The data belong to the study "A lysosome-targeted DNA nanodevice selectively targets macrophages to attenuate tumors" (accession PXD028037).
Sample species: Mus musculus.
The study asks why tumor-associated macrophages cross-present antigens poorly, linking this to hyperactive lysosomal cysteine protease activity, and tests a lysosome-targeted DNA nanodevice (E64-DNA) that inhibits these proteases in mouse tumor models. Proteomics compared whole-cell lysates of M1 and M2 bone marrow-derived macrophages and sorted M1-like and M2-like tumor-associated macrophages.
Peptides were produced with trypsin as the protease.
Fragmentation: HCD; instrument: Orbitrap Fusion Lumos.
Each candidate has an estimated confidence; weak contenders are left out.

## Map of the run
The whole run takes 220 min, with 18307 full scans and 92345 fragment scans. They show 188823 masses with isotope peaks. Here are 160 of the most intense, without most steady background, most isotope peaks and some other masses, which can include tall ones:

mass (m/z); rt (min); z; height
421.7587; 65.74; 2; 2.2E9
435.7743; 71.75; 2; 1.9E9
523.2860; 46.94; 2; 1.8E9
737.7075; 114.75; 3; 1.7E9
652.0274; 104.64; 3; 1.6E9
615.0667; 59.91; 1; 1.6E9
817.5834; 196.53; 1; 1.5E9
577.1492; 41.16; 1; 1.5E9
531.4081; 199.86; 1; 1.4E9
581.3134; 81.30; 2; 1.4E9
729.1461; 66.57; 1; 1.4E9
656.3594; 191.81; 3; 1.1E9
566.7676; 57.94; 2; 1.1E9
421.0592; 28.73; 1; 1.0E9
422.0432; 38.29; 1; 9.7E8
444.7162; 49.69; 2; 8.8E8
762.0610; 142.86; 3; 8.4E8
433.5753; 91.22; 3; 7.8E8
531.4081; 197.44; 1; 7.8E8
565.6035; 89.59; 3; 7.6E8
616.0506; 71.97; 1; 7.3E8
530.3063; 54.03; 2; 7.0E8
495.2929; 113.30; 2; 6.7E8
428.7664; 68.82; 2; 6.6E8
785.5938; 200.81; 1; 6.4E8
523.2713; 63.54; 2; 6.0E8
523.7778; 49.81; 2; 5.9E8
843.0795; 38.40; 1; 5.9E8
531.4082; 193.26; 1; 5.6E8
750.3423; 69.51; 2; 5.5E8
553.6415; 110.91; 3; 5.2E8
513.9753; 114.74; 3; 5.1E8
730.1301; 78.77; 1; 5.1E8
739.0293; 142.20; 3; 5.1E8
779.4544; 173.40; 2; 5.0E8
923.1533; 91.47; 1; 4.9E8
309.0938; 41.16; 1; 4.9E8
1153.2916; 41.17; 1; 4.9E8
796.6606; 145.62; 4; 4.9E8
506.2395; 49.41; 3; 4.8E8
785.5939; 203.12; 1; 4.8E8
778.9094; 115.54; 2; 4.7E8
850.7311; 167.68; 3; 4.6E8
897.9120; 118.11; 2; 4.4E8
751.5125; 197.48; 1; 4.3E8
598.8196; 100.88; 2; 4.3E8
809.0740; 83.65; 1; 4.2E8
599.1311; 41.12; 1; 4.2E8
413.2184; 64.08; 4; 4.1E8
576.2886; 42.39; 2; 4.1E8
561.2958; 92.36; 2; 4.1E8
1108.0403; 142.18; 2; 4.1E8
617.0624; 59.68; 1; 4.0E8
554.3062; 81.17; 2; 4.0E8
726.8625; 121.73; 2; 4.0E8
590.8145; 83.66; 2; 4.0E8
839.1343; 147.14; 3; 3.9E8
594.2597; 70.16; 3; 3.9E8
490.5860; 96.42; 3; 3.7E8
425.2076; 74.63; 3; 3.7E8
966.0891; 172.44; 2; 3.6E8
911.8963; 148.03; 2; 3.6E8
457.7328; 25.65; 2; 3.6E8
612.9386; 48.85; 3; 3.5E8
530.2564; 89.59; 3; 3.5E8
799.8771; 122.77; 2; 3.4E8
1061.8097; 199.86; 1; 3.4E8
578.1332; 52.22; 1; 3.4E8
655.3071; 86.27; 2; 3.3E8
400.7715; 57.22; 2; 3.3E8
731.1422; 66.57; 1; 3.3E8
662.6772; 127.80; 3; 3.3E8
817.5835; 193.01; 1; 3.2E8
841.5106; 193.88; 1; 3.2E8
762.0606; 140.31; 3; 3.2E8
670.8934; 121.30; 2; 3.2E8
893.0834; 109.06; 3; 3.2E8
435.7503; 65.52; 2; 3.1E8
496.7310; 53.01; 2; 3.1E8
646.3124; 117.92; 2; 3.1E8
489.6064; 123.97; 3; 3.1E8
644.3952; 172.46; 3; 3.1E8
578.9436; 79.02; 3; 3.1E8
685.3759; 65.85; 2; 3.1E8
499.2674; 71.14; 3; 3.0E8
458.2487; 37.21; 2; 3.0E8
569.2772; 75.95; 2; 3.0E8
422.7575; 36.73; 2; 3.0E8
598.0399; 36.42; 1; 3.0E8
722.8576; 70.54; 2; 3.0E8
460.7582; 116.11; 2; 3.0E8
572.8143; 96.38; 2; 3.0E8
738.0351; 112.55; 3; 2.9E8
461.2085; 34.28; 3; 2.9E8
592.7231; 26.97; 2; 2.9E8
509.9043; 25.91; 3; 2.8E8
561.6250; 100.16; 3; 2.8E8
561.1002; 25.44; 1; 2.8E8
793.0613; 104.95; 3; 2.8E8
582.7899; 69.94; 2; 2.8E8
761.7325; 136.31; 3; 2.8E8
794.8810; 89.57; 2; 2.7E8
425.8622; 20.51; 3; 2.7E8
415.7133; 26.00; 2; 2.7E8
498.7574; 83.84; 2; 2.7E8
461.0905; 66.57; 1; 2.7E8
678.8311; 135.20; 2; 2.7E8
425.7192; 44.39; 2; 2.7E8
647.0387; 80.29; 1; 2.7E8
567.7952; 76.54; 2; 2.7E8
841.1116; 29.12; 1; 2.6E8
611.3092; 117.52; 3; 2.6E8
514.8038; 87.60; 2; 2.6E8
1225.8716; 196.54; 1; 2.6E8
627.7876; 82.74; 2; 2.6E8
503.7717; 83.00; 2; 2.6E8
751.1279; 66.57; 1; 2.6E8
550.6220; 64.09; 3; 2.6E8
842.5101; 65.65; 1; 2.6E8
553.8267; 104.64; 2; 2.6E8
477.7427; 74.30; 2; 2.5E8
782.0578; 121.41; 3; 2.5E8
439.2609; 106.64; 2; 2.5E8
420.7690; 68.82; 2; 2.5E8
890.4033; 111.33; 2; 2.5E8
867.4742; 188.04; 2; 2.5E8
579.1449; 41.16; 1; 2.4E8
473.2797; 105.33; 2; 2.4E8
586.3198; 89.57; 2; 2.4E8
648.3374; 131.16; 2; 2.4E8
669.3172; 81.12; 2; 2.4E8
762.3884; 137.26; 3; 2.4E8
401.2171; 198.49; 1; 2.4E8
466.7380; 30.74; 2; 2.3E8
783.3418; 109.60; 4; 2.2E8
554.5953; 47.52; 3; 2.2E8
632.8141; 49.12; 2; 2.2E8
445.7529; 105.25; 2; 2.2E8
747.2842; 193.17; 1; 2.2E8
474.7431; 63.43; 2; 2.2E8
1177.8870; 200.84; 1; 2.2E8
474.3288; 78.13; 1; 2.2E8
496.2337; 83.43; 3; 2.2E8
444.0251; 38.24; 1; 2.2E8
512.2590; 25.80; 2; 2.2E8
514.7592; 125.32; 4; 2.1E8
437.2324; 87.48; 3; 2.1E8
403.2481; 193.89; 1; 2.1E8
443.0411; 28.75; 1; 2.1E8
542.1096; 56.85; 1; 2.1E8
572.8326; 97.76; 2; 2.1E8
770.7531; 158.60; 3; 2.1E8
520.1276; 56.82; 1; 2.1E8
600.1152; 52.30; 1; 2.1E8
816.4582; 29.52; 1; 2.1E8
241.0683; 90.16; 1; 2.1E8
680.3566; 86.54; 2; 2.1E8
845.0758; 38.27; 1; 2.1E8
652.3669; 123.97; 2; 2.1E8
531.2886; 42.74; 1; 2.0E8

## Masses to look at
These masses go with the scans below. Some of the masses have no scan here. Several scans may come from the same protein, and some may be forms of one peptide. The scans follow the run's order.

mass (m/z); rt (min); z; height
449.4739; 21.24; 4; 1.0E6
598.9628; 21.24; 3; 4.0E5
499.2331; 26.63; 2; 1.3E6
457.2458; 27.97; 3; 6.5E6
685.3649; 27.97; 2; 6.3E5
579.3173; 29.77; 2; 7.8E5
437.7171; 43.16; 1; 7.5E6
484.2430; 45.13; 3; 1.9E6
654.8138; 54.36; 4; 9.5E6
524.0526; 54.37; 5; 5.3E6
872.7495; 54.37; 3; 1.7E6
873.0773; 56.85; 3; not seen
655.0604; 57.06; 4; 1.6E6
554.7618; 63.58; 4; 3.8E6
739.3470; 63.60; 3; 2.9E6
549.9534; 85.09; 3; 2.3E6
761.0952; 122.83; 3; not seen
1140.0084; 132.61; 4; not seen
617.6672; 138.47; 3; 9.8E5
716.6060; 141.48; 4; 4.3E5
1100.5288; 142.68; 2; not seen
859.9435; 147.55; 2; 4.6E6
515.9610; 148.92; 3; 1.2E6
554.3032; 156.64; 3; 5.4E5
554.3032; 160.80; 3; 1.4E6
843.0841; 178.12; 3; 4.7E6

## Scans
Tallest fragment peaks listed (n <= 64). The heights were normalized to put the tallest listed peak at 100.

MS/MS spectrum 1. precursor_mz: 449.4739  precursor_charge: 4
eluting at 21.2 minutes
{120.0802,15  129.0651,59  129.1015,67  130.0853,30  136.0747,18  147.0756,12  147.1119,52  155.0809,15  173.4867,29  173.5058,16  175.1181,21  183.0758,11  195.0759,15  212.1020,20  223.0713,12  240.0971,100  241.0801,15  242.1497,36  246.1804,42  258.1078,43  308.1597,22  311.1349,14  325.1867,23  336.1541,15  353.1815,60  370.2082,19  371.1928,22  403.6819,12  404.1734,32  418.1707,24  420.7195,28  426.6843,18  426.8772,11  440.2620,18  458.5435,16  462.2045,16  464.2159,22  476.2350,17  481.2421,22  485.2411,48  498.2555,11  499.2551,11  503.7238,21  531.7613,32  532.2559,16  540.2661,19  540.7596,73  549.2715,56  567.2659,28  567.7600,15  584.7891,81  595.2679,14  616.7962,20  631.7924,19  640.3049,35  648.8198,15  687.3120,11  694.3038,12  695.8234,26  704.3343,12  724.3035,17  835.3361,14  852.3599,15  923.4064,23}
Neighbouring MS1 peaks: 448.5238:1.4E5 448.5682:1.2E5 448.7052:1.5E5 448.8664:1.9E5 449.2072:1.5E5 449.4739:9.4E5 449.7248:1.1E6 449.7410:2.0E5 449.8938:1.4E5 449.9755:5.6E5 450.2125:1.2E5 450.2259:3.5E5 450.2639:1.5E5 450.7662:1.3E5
ID: EQLQQAQEERDGHVK [almost certain]
Protein: GRIP1-associated protein 1 (Gripap1, Q8VD04)
Interpreted peaks:
147.1119	y(1)+
246.1804	y(2)+
440.2620	y(4)+
420.7195	y(7)++
485.2411	y(8)++
549.2715	y(9)++
584.7891	y(10)++
648.8198	y(11)++
258.1078	b(2)+
371.1928	b(3)+
499.2551	b(4)+
129.1015	y(1)-H2O+
130.0853	y(1)-NH3+
476.2350	y(8)-H2O++
540.2661	y(9)-H2O++
540.7596	y(9)-NH3++
640.3049	y(11)-NH3++
704.3343	y(12)-NH3++
240.0971	b(2)-H2O+
241.0801	b(2)-NH3+
353.1815	b(3)-H2O+
481.2421	b(4)-H2O+
242.1497	internal-QL
370.2082	internal-QLQ

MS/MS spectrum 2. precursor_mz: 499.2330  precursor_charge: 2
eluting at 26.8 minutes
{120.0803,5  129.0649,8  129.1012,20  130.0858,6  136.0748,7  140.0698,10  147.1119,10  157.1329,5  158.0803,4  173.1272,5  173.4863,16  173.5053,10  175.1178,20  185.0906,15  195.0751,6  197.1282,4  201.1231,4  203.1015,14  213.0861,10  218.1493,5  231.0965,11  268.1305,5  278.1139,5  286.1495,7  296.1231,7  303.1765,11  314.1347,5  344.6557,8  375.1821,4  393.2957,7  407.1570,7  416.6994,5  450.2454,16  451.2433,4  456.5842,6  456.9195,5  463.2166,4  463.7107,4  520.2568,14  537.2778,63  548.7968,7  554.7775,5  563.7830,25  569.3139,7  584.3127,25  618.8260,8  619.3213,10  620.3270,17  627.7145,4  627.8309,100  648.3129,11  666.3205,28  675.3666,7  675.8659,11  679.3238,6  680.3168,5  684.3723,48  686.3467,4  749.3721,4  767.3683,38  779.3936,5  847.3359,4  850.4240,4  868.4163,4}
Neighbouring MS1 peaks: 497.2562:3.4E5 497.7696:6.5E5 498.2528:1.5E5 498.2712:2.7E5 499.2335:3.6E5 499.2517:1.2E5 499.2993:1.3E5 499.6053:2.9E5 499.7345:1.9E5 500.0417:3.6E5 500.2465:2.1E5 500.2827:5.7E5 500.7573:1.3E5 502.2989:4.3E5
ID: ETTESFQR [almost certain]
Protein: Di-N-acetylchitobiase (Ctbs, Q8R242)
Interpreted peaks:
175.1178	y(1)+
303.1765	y(2)+
450.2454	y(3)+
537.2778	y(4)+
666.3205	y(5)+
767.3683	y(6)+
868.4163	y(7)+
231.0965	b(2)+
286.1495	y(2)-NH3+
648.3129	y(5)-H2O+
375.1821	y(6)-H2O++
213.0861	b(2)-H2O+
314.1347	b(3)-H2O+
203.1015	a(2)+
120.0803	immonium F

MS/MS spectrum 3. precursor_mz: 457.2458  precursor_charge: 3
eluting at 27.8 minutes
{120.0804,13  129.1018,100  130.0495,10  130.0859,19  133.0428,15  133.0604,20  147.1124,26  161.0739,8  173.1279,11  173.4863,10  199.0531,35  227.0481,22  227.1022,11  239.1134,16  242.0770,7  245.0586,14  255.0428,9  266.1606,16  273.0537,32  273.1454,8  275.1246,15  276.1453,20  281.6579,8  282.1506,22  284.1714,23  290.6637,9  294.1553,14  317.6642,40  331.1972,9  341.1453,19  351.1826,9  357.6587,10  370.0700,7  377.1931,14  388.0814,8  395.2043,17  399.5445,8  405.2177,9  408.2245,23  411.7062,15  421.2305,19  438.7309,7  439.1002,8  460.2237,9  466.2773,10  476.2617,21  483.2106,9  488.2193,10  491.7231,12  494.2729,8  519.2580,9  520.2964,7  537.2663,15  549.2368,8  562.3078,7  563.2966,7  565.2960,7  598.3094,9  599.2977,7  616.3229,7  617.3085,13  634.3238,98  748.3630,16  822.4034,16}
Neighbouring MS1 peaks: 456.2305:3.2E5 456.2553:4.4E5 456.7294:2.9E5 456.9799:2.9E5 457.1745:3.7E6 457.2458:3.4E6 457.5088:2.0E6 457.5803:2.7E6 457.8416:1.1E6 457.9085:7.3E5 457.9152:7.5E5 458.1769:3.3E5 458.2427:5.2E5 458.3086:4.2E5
ID: GVHTVKNPENFK [almost certain]
Protein: Lysosome-associated membrane glycoprotein 2 (Lamp2, P17047)
Interpreted peaks:
147.1124	y(1)+
408.2245	y(3)+
537.2663	y(4)+
634.3238	y(5)+
317.6642	y(5)++
748.3630	y(6)+
438.7309	y(7)++
405.2177	y(10)+++
294.1553	b(3)+
395.2043	b(4)+
494.2729	b(5)+
130.0859	y(1)-NH3+
519.2580	y(4)-H2O+
598.3094	y(10)-H2O++
276.1453	b(3)-H2O+
377.1931	b(4)-H2O+
476.2617	b(5)-H2O+
129.1018	a(2)+
266.1606	a(3)+
466.2773	a(5)+
227.1022	internal-PE
239.1134	internal-HT
341.1453	internal-NPE
120.0804	immonium F

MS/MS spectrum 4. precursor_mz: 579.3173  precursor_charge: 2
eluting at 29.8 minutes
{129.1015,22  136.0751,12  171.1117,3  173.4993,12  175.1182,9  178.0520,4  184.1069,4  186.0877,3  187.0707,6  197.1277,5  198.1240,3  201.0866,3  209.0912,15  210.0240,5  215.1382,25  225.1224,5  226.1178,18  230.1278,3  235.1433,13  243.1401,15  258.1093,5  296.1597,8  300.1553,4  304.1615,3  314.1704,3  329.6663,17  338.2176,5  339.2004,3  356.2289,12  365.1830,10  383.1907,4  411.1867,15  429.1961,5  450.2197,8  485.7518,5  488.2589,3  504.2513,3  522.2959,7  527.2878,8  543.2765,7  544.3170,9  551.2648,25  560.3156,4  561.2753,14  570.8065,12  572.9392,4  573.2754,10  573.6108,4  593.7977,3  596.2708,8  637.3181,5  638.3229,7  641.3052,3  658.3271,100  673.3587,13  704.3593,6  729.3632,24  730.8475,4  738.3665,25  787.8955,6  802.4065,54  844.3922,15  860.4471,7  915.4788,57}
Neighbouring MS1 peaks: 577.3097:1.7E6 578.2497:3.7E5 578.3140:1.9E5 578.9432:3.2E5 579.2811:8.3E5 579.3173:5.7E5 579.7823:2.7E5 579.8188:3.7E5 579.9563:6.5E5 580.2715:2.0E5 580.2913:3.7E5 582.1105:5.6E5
ID: NKIEELQQR [almost certain]
Protein: GRIP1-associated protein 1 (Gripap1, Q8VD04)
Interpreted peaks:
175.1182	y(1)+
544.3170	y(4)+
673.3587	y(5)+
802.4065	y(6)+
915.4788	y(7)+
522.2959	y(8)++
356.2289	b(3)+
243.1401	b(4)++
527.2878	y(4)-NH3+
226.1178	b(2)-NH3+
338.2176	b(3)-H2O+
339.2004	b(3)-NH3+
570.8065	precursor-NH3++
Probable second peptide in the scan: ELADAPGGGGGTR/2 at m/z 579.28, with b(3)+ 314.1704, b(4)+ 429.1961, y(6)+ 504.2513, y(7)+ 561.2753, y(8)+ 658.3271, y(9)+ 729.3632, y(10)+ 844.3922

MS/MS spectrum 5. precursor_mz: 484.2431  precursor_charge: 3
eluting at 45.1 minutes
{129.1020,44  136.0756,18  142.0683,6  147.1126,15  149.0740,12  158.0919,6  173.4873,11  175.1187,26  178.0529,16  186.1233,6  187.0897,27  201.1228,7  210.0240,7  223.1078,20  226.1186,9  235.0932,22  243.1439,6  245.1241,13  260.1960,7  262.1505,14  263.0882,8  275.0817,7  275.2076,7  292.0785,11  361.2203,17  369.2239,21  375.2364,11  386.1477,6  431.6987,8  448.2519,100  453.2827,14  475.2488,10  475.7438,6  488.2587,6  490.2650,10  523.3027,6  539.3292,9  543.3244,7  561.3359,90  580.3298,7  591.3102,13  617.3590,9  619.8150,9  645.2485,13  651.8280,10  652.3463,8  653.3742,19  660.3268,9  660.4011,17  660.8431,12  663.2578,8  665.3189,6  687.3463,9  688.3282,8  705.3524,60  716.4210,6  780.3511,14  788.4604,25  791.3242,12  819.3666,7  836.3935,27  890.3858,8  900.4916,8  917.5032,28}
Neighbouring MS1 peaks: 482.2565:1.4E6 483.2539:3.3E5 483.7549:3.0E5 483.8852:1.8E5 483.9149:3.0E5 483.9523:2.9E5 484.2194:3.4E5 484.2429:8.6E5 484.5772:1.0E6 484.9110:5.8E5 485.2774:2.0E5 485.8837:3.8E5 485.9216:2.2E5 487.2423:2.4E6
ID: MC(cam)NKEQVLSVSR [almost certain]
Protein: Lysosome-associated membrane glycoprotein 2 (Lamp2, P17047)
Interpreted peaks:
175.1187	y(1)+
262.1505	y(2)+
361.2203	y(3)+
448.2519	y(4)+
561.3359	y(5)+
660.4011	y(6)+
788.4604	y(7)+
917.5032	y(8)+
523.3027	y(9)++
580.3298	y(10)++
292.0785	b(2)+
663.2578	b(5)+
791.3242	b(6)+
890.3858	b(7)+
158.0919	y(1)-NH3+
245.1241	y(2)-NH3+
543.3244	y(5)-H2O+
651.8280	y(11)-NH3++
645.2485	b(5)-H2O+
201.1228	internal-LS
243.1439	internal-NK
275.0817	internal-C(cam)N

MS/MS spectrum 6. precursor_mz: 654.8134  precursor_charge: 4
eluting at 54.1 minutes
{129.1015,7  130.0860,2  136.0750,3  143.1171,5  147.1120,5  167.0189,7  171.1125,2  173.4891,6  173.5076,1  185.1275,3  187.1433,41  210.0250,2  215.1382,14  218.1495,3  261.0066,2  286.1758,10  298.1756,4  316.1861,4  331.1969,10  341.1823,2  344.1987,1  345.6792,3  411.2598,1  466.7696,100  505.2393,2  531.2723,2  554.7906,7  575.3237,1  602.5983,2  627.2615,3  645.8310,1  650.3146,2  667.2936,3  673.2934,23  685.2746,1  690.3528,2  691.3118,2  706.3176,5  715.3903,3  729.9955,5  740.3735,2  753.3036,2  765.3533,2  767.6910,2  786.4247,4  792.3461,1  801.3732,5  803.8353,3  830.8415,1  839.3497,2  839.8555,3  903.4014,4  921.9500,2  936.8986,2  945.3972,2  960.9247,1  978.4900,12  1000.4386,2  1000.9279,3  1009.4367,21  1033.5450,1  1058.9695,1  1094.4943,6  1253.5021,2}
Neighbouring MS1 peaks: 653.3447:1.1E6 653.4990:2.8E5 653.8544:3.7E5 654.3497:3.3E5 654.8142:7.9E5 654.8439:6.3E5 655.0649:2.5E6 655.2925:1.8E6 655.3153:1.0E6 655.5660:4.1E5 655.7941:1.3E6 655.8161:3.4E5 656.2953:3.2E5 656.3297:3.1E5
ID: TITIAVPDKATHDGSSC(cam)GDDRNSAK [almost certain]
Protein: Lysosome-associated membrane glycoprotein 2 (Lamp2, P17047)
Interpreted peaks:
147.1120	y(1)+
218.1495	y(2)+
575.3237	y(5)+
690.3528	y(6)+
345.6792	y(6)++
1253.5021	y(12)+
627.2615	y(12)++
753.3036	y(14)++
803.8353	y(15)++
839.3497	y(16)++
903.4014	y(17)++
602.5983	y(17)+++
1009.4367	y(19)++
673.2934	y(19)+++
1058.9695	y(20)++
706.3176	y(20)+++
1094.4943	y(21)++
729.9955	y(21)+++
767.6910	y(22)+++
801.3732	y(23)+++
215.1382	b(2)+
316.1861	b(3)+
129.1015	y(1)-H2O+
130.0860	y(1)-NH3+
830.8415	y(16)-NH3++
1000.4386	y(19)-H2O++
1000.9279	y(19)-NH3++
298.1756	b(3)-H2O+
411.2598	b(4)-H2O+
187.1433	a(2)+
650.3146	precursor-H2O++++
143.1171	internal-AV-CO
171.1125	internal-AV
185.1275	internal-IA
286.1758	internal-TIA
341.1823	internal-PDK
839.8555	y(16)++ iso1

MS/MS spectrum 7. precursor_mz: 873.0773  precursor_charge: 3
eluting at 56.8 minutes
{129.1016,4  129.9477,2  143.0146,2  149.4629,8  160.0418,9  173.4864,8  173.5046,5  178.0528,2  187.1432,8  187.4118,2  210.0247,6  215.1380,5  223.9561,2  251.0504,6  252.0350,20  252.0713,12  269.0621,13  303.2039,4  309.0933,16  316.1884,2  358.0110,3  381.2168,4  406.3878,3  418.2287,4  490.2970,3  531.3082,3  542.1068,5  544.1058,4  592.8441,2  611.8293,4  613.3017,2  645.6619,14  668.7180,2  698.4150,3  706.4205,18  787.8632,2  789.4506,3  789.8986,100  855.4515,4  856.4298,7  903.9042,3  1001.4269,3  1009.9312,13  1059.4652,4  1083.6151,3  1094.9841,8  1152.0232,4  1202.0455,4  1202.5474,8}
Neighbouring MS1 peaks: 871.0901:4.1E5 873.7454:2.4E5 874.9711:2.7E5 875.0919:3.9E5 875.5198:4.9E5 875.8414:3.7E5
Relative to scan 6, this peptide measures about 0.99 Da heavier. Shared peaks include that scan's b(2)+ and b(3)+. Moved by the same mass, divided by the ion's charge: that scan's y(19)++ to 1009.9312, y(20)++ to 1059.4652, y(21)++ to 1094.9841.
ID: TITIAVPDKATHDGSSC(cam)GDDRN(deam)SAK [about even]
Protein: Lysosome-associated membrane glycoprotein 2 (Lamp2, P17047), if the peptide is right
Interpreted peaks:
1009.9312	y(19)++
1059.4652	y(20)++
1094.9841	y(21)++
1202.0455	y(23)++
215.1380	b(2)+
316.1884	b(3)+
129.1016	y(1)-H2O+
1001.4269	y(19)-NH3++
187.1432	a(2)+
1202.5474	y(23)++ iso1

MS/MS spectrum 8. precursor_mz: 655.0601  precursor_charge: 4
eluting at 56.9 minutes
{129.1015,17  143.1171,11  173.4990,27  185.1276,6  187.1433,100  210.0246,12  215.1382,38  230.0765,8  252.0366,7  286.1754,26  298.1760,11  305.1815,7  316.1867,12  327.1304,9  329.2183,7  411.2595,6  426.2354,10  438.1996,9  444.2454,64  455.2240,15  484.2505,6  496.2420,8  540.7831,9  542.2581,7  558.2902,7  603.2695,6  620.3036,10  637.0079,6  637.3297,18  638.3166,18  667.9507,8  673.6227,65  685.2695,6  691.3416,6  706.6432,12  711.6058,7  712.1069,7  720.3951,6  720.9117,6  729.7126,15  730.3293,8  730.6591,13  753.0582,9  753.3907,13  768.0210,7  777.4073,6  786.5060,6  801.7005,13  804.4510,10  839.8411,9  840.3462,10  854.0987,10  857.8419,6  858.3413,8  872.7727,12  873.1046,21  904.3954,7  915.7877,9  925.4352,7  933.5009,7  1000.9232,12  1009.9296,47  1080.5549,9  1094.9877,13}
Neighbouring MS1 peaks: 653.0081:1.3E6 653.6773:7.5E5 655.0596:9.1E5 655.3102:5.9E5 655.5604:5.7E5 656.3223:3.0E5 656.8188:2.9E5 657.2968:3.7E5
Against scan 6, the neutral mass is about 0.99 Da heavier. Shared peaks include scan 6's b(2)+ and b(3)+. Shifted by that mass, divided by the ion's charge: scan 6's y(6)+ to 691.3416, y(16)++ to 839.8411, y(19)++ to 1009.9296, y(19)+++ to 673.6227, y(20)+++ to 706.6432.
ID: TITIAVPDKATHDGSSC(cam)GDDRN(deam)SAK [highly likely]
Protein: Lysosome-associated membrane glycoprotein 2 (Lamp2, P17047)
Interpreted peaks:
305.1815	y(3)+
691.3416	y(6)+
685.2695	y(13)++
839.8411	y(16)++
1009.9296	y(19)++
673.6227	y(19)+++
706.6432	y(20)+++
1094.9877	y(21)++
730.3293	y(21)+++
768.0210	y(22)+++
801.7005	y(23)+++
215.1382	b(2)+
316.1867	b(3)+
129.1015	y(1)-H2O+
1000.9232	y(19)-H2O++
298.1760	b(3)-H2O+
411.2595	b(4)-H2O+
187.1433	a(2)+
185.1276	internal-IA
286.1754	internal-TIA
730.6591	y(21)+++ iso1
840.3462	y(16)++ iso1

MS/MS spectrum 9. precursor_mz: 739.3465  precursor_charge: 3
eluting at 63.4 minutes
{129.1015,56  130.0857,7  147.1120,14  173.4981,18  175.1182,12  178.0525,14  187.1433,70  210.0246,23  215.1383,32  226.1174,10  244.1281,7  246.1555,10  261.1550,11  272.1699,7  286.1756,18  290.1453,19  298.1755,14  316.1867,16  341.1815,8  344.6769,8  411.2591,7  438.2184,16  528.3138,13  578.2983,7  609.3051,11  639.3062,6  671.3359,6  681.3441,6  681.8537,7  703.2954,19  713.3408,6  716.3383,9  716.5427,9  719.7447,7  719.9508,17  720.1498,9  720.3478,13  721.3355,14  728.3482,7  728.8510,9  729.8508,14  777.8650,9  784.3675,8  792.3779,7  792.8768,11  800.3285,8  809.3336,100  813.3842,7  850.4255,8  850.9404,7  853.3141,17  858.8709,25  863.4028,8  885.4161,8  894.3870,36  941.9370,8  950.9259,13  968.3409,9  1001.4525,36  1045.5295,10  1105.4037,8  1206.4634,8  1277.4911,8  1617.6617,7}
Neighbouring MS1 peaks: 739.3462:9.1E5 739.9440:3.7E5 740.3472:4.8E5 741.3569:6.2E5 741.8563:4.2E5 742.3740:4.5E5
Relative to scan 6, this peptide measures about 400.21 Da lighter. The peaks in common include scan 6's b(2)+ and b(3)+. Moved by the same mass, divided by the ion's charge: that scan's y(5)+ to 175.1182 (y(1)+ here), y(6)+ to 290.1453 (y(2)+ here), y(12)+ to 853.3141 (y(8)+ here), y(17)++ to 703.2954 (y(13)++ here), y(19)++ to 809.3336 (y(15)++ here).
ID: TITIAVPDKATHDGSSC(cam)GDDR [almost certain]
Protein: Lysosome-associated membrane glycoprotein 2 (Lamp2, P17047)
Interpreted peaks:
175.1182	y(1)+
290.1453	y(2)+
853.3141	y(8)+
968.3409	y(9)+
1105.4037	y(10)+
1206.4634	y(11)+
1277.4911	y(12)+
703.2954	y(13)++
1617.6617	y(15)+
809.3336	y(15)++
858.8709	y(16)++
894.3870	y(17)++
950.9259	y(18)++
1001.4525	y(19)++
215.1383	b(2)+
316.1867	b(3)+
800.3285	y(15)-H2O++
941.9370	y(18)-H2O++
298.1755	b(3)-H2O+
411.2591	b(4)-H2O+
187.1433	a(2)+
244.1281	internal-DK
286.1756	internal-TIA
341.1815	internal-PDK

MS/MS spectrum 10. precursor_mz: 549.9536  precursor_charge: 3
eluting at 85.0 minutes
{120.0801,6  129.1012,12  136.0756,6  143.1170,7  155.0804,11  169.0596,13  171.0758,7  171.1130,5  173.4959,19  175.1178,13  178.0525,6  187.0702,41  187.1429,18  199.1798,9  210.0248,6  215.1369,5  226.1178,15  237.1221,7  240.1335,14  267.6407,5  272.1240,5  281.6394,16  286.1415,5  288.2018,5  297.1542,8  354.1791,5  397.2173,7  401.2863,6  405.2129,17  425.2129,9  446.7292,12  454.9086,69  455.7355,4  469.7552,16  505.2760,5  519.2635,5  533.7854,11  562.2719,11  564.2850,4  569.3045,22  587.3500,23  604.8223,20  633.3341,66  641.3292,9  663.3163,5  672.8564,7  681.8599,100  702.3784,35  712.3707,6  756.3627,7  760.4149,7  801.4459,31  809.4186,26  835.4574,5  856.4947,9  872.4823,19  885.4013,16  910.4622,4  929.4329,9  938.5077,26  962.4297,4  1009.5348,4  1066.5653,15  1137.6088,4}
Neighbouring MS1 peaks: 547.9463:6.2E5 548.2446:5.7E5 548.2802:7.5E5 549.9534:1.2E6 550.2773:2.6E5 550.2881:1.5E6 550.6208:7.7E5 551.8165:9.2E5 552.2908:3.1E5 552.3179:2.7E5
ID: EGVPGAAGAHVDGELLR [almost certain]
Protein: GRIP1-associated protein 1 (Gripap1, Q8VD04)
Interpreted peaks:
175.1178	y(1)+
288.2018	y(2)+
401.2863	y(3)+
587.3500	y(5)+
702.3784	y(6)+
801.4459	y(7)+
938.5077	y(8)+
469.7552	y(8)++
1009.5348	y(9)+
505.2760	y(9)++
1066.5653	y(10)+
533.7854	y(10)++
1137.6088	y(11)+
569.3045	y(11)++
604.8223	y(12)++
633.3341	y(13)++
681.8599	y(14)++
454.9086	y(14)+++
187.0702	b(2)+
286.1415	b(3)+
672.8564	y(14)-H2O++
169.0596	b(2)-H2O+
155.0804	internal-PG
226.1178	internal-PGA
272.1240	internal-VDG
297.1542	internal-PGAA
354.1791	internal-PGAAG
425.2129	internal-PGAAGA

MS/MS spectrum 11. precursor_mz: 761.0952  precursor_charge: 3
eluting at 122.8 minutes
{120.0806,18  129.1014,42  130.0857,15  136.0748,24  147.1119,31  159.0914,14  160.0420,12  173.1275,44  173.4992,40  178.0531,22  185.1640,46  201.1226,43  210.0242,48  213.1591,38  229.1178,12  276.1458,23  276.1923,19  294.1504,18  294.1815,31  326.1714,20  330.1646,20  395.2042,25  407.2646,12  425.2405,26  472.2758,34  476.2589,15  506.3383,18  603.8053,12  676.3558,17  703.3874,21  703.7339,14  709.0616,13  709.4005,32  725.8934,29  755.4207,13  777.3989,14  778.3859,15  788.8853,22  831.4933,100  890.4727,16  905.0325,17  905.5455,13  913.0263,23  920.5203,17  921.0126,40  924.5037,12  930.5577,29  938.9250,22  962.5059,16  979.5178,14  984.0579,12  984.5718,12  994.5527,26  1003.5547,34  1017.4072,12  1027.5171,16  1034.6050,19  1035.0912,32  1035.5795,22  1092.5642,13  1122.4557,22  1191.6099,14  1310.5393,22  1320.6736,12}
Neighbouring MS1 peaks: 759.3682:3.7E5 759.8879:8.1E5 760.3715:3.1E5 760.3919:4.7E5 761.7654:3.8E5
Compared with scan 3, this peptide measures about 911.55 Da heavier. The peaks in common include scan 3's b(3)+, b(4)+ and y(1)+. Moved by the same mass, divided by the ion's charge: that scan's y(10)+++ to 709.0616 (y(18)+++ here).
ID: GVHTVKNPENFKVPLDVIFK [highly likely]
Protein: Lysosome-associated membrane glycoprotein 2 (Lamp2, P17047)
Interpreted peaks:
147.1119	y(1)+
294.1815	y(2)+
407.2646	y(3)+
506.3383	y(4)+
831.4933	y(7)+
930.5577	y(8)+
709.0616	y(18)+++
294.1504	b(3)+
395.2042	b(4)+
962.5059	b(9)+
676.3558	b(12)++
725.8934	b(13)++
994.5527	b(18)++
130.0857	y(1)-NH3+
276.1458	b(3)-H2O+
476.2589	b(5)-H2O+
603.8053	b(11)-NH3++
129.1014	a(2)+
755.4207	precursor-NH3+++
326.1714	internal-PLD
425.2405	internal-VPLD
120.0806	immonium F
709.4005	y(18)+++ iso1

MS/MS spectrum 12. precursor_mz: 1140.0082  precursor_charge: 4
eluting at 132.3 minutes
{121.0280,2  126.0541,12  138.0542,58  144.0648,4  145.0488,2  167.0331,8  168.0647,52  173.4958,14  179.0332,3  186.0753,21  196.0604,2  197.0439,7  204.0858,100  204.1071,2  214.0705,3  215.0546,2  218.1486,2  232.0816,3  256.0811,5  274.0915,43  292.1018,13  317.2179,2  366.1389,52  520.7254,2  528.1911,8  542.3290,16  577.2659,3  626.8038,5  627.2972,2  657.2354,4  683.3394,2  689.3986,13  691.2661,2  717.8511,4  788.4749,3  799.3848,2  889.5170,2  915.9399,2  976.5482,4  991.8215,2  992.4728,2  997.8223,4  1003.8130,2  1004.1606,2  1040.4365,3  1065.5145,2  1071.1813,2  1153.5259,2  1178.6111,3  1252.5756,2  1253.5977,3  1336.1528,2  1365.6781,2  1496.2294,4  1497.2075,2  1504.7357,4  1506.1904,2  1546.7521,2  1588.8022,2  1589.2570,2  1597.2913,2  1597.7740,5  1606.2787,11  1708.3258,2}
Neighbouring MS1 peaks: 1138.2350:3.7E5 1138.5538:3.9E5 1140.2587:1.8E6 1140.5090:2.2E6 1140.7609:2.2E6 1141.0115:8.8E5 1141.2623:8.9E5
ID: EASHYSIHDIVLSYN(HexNAc3Hex4NeuAc1)TSDSTVFPGAVAK [highly likely]
Protein: Lysosome-associated membrane glycoprotein 2 (Lamp2, P17047)
Interpreted peaks:
218.1486	y(2)+
317.2179	y(3)+
542.3290	y(6)+
689.3986	y(7)+
788.4749	y(8)+
889.5170	y(9)+
976.5482	y(10)+
1178.6111	y(12)+
1040.4365	b(9)+
520.7254	b(9)++
1153.5259	b(10)+
577.2659	b(10)++
1252.5756	b(11)+
626.8038	b(11)++
1365.6781	b(12)+
683.3394	b(12)++
915.9399	b(16)++
717.8511	b(13)-H2O++
1597.7740	b(14)-H2O+
799.3848	b(14)-H2O++
138.0542	HexNAc fragment
144.0648	HexNAc fragment
168.0647	HexNAc-2H2O
186.0753	HexNAc-H2O
204.0858	HexNAc
274.0915	NeuAc-H2O
292.1018	NeuAc
366.1389	HexHexNAc
528.1911	Hex2HexNAc
657.2354	HexHexNAcNeuAc
1071.1813	Y1+++
1504.7357	Y0++
1606.2787	Y1++

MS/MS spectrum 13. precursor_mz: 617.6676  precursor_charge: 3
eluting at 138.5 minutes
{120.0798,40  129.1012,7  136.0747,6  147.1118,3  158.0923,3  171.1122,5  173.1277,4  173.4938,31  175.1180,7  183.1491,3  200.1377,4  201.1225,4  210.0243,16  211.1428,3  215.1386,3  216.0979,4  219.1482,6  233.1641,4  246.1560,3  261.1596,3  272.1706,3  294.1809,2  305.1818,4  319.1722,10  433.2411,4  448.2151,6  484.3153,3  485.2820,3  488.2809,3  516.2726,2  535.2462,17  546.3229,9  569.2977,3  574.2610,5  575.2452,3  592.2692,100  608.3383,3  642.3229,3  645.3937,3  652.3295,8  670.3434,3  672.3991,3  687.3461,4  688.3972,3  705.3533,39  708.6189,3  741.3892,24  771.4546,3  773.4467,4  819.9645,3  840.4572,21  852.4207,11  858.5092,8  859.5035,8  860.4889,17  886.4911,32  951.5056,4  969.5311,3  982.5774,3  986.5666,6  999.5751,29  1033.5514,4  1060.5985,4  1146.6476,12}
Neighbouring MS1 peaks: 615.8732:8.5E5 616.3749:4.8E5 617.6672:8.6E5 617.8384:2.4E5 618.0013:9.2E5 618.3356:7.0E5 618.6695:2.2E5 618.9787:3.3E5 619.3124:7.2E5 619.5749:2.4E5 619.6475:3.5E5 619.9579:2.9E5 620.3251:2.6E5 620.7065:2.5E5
ID: KIEITSVDLFLGSESGR [almost certain]
Protein: Trafficking protein particle complex subunit 11 (Trappc11, B2RXC1)
Interpreted peaks:
175.1180	y(1)+
319.1722	y(3)+
448.2151	y(4)+
535.2462	y(5)+
592.2692	y(6)+
705.3533	y(7)+
852.4207	y(8)+
484.3153	b(4)+
672.3991	b(6)+
771.4546	b(7)+
886.4911	b(8)+
999.5751	b(9)+
1146.6476	b(10)+
158.0923	y(1)-NH3+
216.0979	y(4)-NH3++
574.2610	y(6)-H2O+
575.2452	y(6)-NH3+
687.3461	y(7)-H2O+
171.1122	internal-LG
215.1386	internal-IT
233.1641	internal-LF-CO
261.1596	internal-LF
120.0798	immonium F

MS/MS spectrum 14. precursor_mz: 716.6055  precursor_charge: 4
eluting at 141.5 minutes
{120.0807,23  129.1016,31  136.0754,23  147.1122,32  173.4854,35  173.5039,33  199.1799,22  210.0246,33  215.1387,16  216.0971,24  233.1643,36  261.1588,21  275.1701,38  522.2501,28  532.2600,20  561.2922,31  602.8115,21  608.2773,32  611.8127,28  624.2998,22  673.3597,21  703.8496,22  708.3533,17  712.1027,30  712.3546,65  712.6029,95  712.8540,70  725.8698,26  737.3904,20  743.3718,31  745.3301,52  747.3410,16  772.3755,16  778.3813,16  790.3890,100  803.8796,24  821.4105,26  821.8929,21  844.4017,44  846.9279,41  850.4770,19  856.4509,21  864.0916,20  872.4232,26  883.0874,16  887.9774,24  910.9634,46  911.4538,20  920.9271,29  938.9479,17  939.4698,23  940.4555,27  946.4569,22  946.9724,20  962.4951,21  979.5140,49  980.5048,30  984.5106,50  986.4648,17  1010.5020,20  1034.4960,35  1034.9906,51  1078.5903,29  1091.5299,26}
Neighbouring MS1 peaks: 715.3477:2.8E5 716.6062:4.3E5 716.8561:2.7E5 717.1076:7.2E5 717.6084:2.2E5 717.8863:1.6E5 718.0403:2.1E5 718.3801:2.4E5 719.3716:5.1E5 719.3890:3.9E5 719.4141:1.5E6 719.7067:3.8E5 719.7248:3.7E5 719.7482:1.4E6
ID: TRELENLQHTVEELQAQVHSMDGAK [almost certain]
Protein: GRIP1-associated protein 1 (Gripap1, Q8VD04)
Interpreted peaks:
147.1122	y(1)+
275.1701	y(3)+
608.2773	y(6)+
745.3301	y(7)+
844.4017	y(8)+
522.2501	y(10)++
821.4105	y(15)++
940.4555	y(17)++
743.3718	b(6)+
856.4509	b(7)+
984.5106	b(8)+
561.2922	b(9)++
611.8127	b(10)++
725.8698	b(12)++
790.3890	b(13)++
846.9279	b(14)++
910.9634	b(15)++
1010.5020	b(17)++
129.1016	y(1)-H2O+
602.8115	b(10)-H2O++
712.1027	precursor-H2O++++
712.3546	precursor-NH3++++
712.6029	precursor-NH3++++ iso1
712.8540	precursor-NH3++++ iso2

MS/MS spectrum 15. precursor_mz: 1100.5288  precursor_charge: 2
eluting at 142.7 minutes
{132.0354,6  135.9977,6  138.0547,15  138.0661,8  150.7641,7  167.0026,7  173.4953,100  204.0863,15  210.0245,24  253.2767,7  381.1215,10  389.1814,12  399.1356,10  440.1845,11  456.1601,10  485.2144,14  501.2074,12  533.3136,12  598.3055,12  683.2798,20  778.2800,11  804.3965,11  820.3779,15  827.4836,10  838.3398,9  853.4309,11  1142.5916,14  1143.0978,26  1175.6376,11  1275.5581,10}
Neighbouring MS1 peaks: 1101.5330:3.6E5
ID: C(pyrocam)PSAGNIEGGVATGHYIISWK [less likely]
Protein: Trafficking protein particle complex subunit 11 (Trappc11, B2RXC1), if the peptide is right
Interpreted peaks:
533.3136	y(4)+
1175.6376	y(10)+
399.1356	b(4)+
456.1601	b(5)+
683.2798	b(7)+
381.1215	b(4)-H2O+

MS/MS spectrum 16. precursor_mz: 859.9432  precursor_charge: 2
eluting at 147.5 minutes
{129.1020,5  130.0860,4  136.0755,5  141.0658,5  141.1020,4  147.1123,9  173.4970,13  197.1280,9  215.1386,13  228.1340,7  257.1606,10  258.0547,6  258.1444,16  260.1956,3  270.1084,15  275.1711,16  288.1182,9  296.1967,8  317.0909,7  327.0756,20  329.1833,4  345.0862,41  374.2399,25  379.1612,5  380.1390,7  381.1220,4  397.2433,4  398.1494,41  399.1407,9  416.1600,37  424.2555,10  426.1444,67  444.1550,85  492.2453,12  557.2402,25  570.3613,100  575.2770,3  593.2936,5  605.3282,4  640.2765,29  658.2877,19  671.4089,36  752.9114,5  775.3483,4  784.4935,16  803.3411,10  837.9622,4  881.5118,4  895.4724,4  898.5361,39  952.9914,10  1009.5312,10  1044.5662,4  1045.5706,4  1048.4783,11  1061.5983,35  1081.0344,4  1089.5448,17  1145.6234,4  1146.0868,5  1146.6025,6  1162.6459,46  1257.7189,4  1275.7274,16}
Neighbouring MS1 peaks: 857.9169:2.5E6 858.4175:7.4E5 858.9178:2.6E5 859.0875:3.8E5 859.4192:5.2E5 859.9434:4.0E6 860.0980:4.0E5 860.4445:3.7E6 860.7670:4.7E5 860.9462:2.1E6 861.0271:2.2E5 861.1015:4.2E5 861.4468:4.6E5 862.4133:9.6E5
ID: C(pyrocam)NSVLTYNLTPVVQK [more likely than not]
Protein: Lysosome-associated membrane glycoprotein 2 (Lamp2, P17047), if the peptide is right
Interpreted peaks:
147.1123	y(1)+
275.1711	y(2)+
374.2399	y(3)+
570.3613	y(5)+
671.4089	y(6)+
784.4935	y(7)+
898.5361	y(8)+
1061.5983	y(9)+
1162.6459	y(10)+
1275.7274	y(11)+
258.0547	b(2)+
345.0862	b(3)+
444.1550	b(4)+
557.2402	b(5)+
658.2877	b(6)+
1048.4783	b(9)+
129.1020	y(1)-H2O+
130.0860	y(1)-NH3+
257.1606	y(2)-H2O+
258.1444	y(2)-NH3+
881.5118	y(8)-NH3+
1044.5662	y(9)-NH3+
1145.6234	y(10)-NH3+
1257.7189	y(11)-H2O+
327.0756	b(3)-H2O+
426.1444	b(4)-H2O+
640.2765	b(6)-H2O+
803.3411	b(7)-H2O+
317.0909	a(3)+
416.1600	a(4)+
197.1280	internal-PV
215.1386	internal-LT
228.1340	internal-NL
296.1967	internal-PVV
329.1833	internal-NLT
379.1612	internal-TYN
397.2433	internal-TPVV
424.2555	internal-PVVQ
492.2453	internal-LTYN
136.0755	immonium Y
1045.5706	y(9)-NH3+ iso1

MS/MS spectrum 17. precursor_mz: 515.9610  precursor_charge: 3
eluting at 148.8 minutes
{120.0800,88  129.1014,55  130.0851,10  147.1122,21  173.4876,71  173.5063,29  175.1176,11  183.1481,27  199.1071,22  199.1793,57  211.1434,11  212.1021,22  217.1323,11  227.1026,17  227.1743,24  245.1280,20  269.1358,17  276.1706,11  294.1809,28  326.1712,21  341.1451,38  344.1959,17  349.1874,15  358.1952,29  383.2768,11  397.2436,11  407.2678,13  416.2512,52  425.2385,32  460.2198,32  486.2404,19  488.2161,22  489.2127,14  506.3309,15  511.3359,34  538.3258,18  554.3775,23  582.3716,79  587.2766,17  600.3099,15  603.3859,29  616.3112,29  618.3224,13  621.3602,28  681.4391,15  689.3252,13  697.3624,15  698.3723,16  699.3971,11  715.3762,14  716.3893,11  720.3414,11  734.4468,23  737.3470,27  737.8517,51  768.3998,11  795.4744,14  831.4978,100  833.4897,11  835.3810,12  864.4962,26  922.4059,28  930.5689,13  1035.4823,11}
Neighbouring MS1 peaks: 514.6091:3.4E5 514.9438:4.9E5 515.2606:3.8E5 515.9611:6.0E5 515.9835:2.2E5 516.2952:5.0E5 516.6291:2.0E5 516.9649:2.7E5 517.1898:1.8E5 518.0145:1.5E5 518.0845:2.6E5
Compared with scan 11, the neutral mass is about 735.40 Da lighter. Recurring here: scan 11's y(1)+, y(2)+, y(3)+, y(4)+, y(7)+ and y(8)+. Moved by the same mass, divided by the ion's charge: scan 11's b(9)+ to 227.1026 (b(2)+ here), b(13)++ to 358.1952 (b(6)++ here).
ID: PENFKVPLDVIFK [almost certain]
Protein: Lysosome-associated membrane glycoprotein 2 (Lamp2, P17047)
Interpreted peaks:
147.1122	y(1)+
294.1809	y(2)+
407.2678	y(3)+
506.3309	y(4)+
621.3602	y(5)+
734.4468	y(6)+
831.4978	y(7)+
416.2512	y(7)++
930.5689	y(8)+
227.1026	b(2)+
341.1451	b(3)+
488.2161	b(4)+
616.3112	b(5)+
715.3762	b(6)+
358.1952	b(6)++
129.1014	y(1)-H2O+
130.0851	y(1)-NH3+
276.1706	y(2)-H2O+
716.3893	y(12)-NH3++
697.3624	b(6)-H2O+
349.1874	b(6)-H2O++
199.1071	a(2)+
460.2198	a(4)+
326.1712	internal-PLD
425.2385	internal-VPLD
538.3258	internal-PLDVI
120.0800	immonium F

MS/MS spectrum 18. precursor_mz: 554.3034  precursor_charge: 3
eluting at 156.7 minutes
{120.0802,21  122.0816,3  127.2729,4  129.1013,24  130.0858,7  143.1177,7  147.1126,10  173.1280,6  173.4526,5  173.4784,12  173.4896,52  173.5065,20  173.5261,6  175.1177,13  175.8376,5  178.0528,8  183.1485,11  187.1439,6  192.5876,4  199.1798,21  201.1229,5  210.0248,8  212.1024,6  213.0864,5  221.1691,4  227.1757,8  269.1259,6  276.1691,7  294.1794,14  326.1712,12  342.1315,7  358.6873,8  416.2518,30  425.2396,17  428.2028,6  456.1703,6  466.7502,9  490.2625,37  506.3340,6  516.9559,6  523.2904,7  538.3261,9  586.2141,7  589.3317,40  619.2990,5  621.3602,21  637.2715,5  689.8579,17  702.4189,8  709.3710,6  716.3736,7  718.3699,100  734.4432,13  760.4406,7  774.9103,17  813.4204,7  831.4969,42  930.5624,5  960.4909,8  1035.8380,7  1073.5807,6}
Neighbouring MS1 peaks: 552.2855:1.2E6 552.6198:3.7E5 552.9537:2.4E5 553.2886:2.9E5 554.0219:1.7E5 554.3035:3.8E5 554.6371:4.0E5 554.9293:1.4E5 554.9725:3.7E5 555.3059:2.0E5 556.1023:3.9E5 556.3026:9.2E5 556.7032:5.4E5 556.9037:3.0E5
Compared with scan 17, the neutral mass is about 115.03 Da heavier. The peaks in common include that scan's y(1)+, y(2)+, y(4)+, y(5)+, y(6)+, y(7)+, y(7)++ and y(8)+. Shifted by that mass: that scan's b(2)+ to 342.1315 (b(3)+ here), b(3)+ to 456.1703 (b(4)+ here).
ID: N(deam)PENFKVPLDVIFK [more likely than not]; else NPEN(deam)FKVPLDVIFK [less likely]
Protein: Lysosome-associated membrane glycoprotein 2 (Lamp2, P17047)
Interpreted peaks for the first candidate:
147.1126	y(1)+
294.1794	y(2)+
506.3340	y(4)+
621.3602	y(5)+
734.4432	y(6)+
831.4969	y(7)+
416.2518	y(7)++
930.5624	y(8)+
213.0864	b(2)+
342.1315	b(3)+
456.1703	b(4)+
129.1013	y(1)-H2O+
130.0858	y(1)-NH3+
276.1691	y(2)-H2O+
586.2141	b(5)-NH3+
326.1712	internal-PLD
425.2396	internal-VPLD
538.3261	internal-PLDVI
120.0802	immonium F

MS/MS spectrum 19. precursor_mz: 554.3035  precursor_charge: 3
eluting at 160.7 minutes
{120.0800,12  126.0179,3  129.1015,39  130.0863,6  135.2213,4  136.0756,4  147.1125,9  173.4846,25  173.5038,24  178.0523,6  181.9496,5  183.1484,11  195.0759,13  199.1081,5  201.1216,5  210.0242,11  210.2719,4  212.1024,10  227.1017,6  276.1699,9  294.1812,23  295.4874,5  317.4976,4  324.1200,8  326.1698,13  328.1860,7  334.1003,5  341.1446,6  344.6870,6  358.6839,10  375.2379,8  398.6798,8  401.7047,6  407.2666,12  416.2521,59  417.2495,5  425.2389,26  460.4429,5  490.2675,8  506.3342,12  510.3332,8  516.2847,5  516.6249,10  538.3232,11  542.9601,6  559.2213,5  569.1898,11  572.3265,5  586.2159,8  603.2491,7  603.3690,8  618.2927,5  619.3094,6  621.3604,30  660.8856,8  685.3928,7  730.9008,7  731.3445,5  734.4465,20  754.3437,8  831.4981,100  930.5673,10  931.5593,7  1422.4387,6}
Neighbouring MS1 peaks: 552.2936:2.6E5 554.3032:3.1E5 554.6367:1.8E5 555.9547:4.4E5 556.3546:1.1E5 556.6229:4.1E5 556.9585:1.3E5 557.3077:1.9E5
Against scan 17, the neutral mass is about 115.03 Da heavier. Shared peaks include that scan's y(2)+, y(3)+, y(4)+, y(5)+, y(6)+, y(7)+, y(7)++ and y(8)+. Moved by the same mass: scan 17's b(5)+ to 731.3445 (b(6)+ here).
ID: NPEN(deam)FKVPLDVIFK [almost certain]
Protein: Lysosome-associated membrane glycoprotein 2 (Lamp2, P17047)
Interpreted peaks:
147.1125	y(1)+
294.1812	y(2)+
407.2666	y(3)+
506.3342	y(4)+
621.3604	y(5)+
734.4465	y(6)+
831.4981	y(7)+
416.2521	y(7)++
930.5673	y(8)+
603.3690	y(10)++
660.8856	y(11)++
212.1024	b(2)+
341.1446	b(3)+
731.3445	b(6)+
129.1015	y(1)-H2O+
130.0863	y(1)-NH3+
276.1699	y(2)-H2O+
195.0759	b(2)-NH3+
324.1200	b(3)-NH3+
586.2159	b(5)-NH3+
619.3094	b(11)-NH3++
199.1081	internal-PE-CO
227.1017	internal-PE
326.1698	internal-PLD
328.1860	internal-LDV
375.2379	internal-FKV
425.2389	internal-VPLD
490.2675	internal-N(deam)FKV
538.3232	internal-PLDVI
685.3928	internal-PLDVIF
120.0800	immonium F

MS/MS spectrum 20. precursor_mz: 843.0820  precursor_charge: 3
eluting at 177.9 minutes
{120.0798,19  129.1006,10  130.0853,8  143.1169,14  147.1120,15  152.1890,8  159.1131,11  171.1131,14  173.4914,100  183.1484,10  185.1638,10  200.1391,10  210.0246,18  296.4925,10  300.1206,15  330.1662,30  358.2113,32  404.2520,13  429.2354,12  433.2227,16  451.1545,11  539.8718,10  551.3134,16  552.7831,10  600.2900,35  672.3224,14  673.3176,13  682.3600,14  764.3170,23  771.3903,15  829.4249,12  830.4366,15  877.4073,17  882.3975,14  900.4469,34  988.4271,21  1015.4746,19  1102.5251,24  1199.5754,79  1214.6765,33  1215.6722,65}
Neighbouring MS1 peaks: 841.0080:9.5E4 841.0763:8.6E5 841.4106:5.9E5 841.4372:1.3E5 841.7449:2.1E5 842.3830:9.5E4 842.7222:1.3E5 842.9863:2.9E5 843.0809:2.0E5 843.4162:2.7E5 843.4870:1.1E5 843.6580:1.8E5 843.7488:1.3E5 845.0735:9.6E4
ID: TDLVQDVEISVEPSDAFMFSGLK [almost certain]
Protein: Trafficking protein particle complex subunit 11 (Trappc11, B2RXC1)
Interpreted peaks:
147.1120	y(1)+
159.1131	y(3)++
404.2520	y(4)+
551.3134	y(5)+
682.3600	y(6)+
829.4249	y(7)+
1102.5251	y(10)+
1199.5754	y(11)+
600.2900	y(11)++
330.1662	b(3)+
429.2354	b(4)+
672.3224	b(6)+
771.3903	b(7)+
900.4469	b(8)+
129.1006	y(1)-H2O+
130.0853	y(1)-NH3+
143.1169	internal-GL-CO
171.1131	internal-GL
300.1206	internal-PSD
120.0798	immonium F

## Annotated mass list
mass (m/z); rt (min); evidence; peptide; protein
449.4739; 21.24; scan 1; EQLQQAQEERDGHVK; Gripap1
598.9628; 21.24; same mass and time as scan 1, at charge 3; EQLQQAQEERDGHVK; Gripap1
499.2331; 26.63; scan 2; ETTESFQR; Ctbs
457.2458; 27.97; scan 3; GVHTVKNPENFK; Lamp2
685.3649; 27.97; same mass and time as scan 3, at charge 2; GVHTVKNPENFK; Lamp2
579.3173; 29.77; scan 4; NKIEELQQR; Gripap1
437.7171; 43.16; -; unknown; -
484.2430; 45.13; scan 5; MC(cam)NKEQVLSVSR; Lamp2
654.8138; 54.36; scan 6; TITIAVPDKATHDGSSC(cam)GDDRNSAK; Lamp2
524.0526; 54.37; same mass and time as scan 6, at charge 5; TITIAVPDKATHDGSSC(cam)GDDRNSAK; Lamp2
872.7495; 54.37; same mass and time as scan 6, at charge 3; TITIAVPDKATHDGSSC(cam)GDDRNSAK; Lamp2
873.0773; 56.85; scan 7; TITIAVPDKATHDGSSC(cam)GDDRN(deam)SAK (uncertain); Lamp2, if the peptide is right
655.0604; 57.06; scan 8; TITIAVPDKATHDGSSC(cam)GDDRN(deam)SAK; Lamp2
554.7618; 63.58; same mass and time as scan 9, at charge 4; TITIAVPDKATHDGSSC(cam)GDDR; Lamp2
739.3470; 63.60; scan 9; TITIAVPDKATHDGSSC(cam)GDDR; Lamp2
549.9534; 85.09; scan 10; EGVPGAAGAHVDGELLR; Gripap1
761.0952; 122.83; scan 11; GVHTVKNPENFKVPLDVIFK; Lamp2
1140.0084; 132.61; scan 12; EASHYSIHDIVLSYN(HexNAc3Hex4NeuAc1)TSDSTVFPGAVAK; Lamp2
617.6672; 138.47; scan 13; KIEITSVDLFLGSESGR; Trappc11
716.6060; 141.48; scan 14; TRELENLQHTVEELQAQVHSMDGAK; Gripap1
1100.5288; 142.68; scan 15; C(pyrocam)PSAGNIEGGVATGHYIISWK (only a guess); Trappc11, if the peptide is right
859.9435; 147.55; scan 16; C(pyrocam)NSVLTYNLTPVVQK (uncertain); Lamp2, if the peptide is right
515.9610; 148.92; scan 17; PENFKVPLDVIFK; Lamp2
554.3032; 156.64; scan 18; N(deam)PENFKVPLDVIFK (site uncertain); Lamp2
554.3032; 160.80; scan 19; NPEN(deam)FKVPLDVIFK; Lamp2
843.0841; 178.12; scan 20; TDLVQDVEISVEPSDAFMFSGLK; Trappc11

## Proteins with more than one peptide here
- Scans 1, 4, 10 and 14: 4 peptides of GRIP1-associated protein 1 (Gripap1, Q8VD04). These scans cover residues 119-135, 254-262, 463-487 and 535-549 of its 806 residues.
- Scans 3, 5, 6, 8, 9, 11, 12, 17, 18 and 19: 8 peptides of Lysosome-associated membrane glycoprotein 2 (Lamp2, P17047). These scans cover residues 59-83, 101-148 and 335-346 of its 415 residues. Scans 7 and 16 may belong here too.
- Scans 13 and 20: 2 peptides of Trafficking protein particle complex subunit 11 (Trappc11, B2RXC1). These scans cover residues 681-697 and 1040-1062 of its 1133 residues. Scan 15 may belong here too.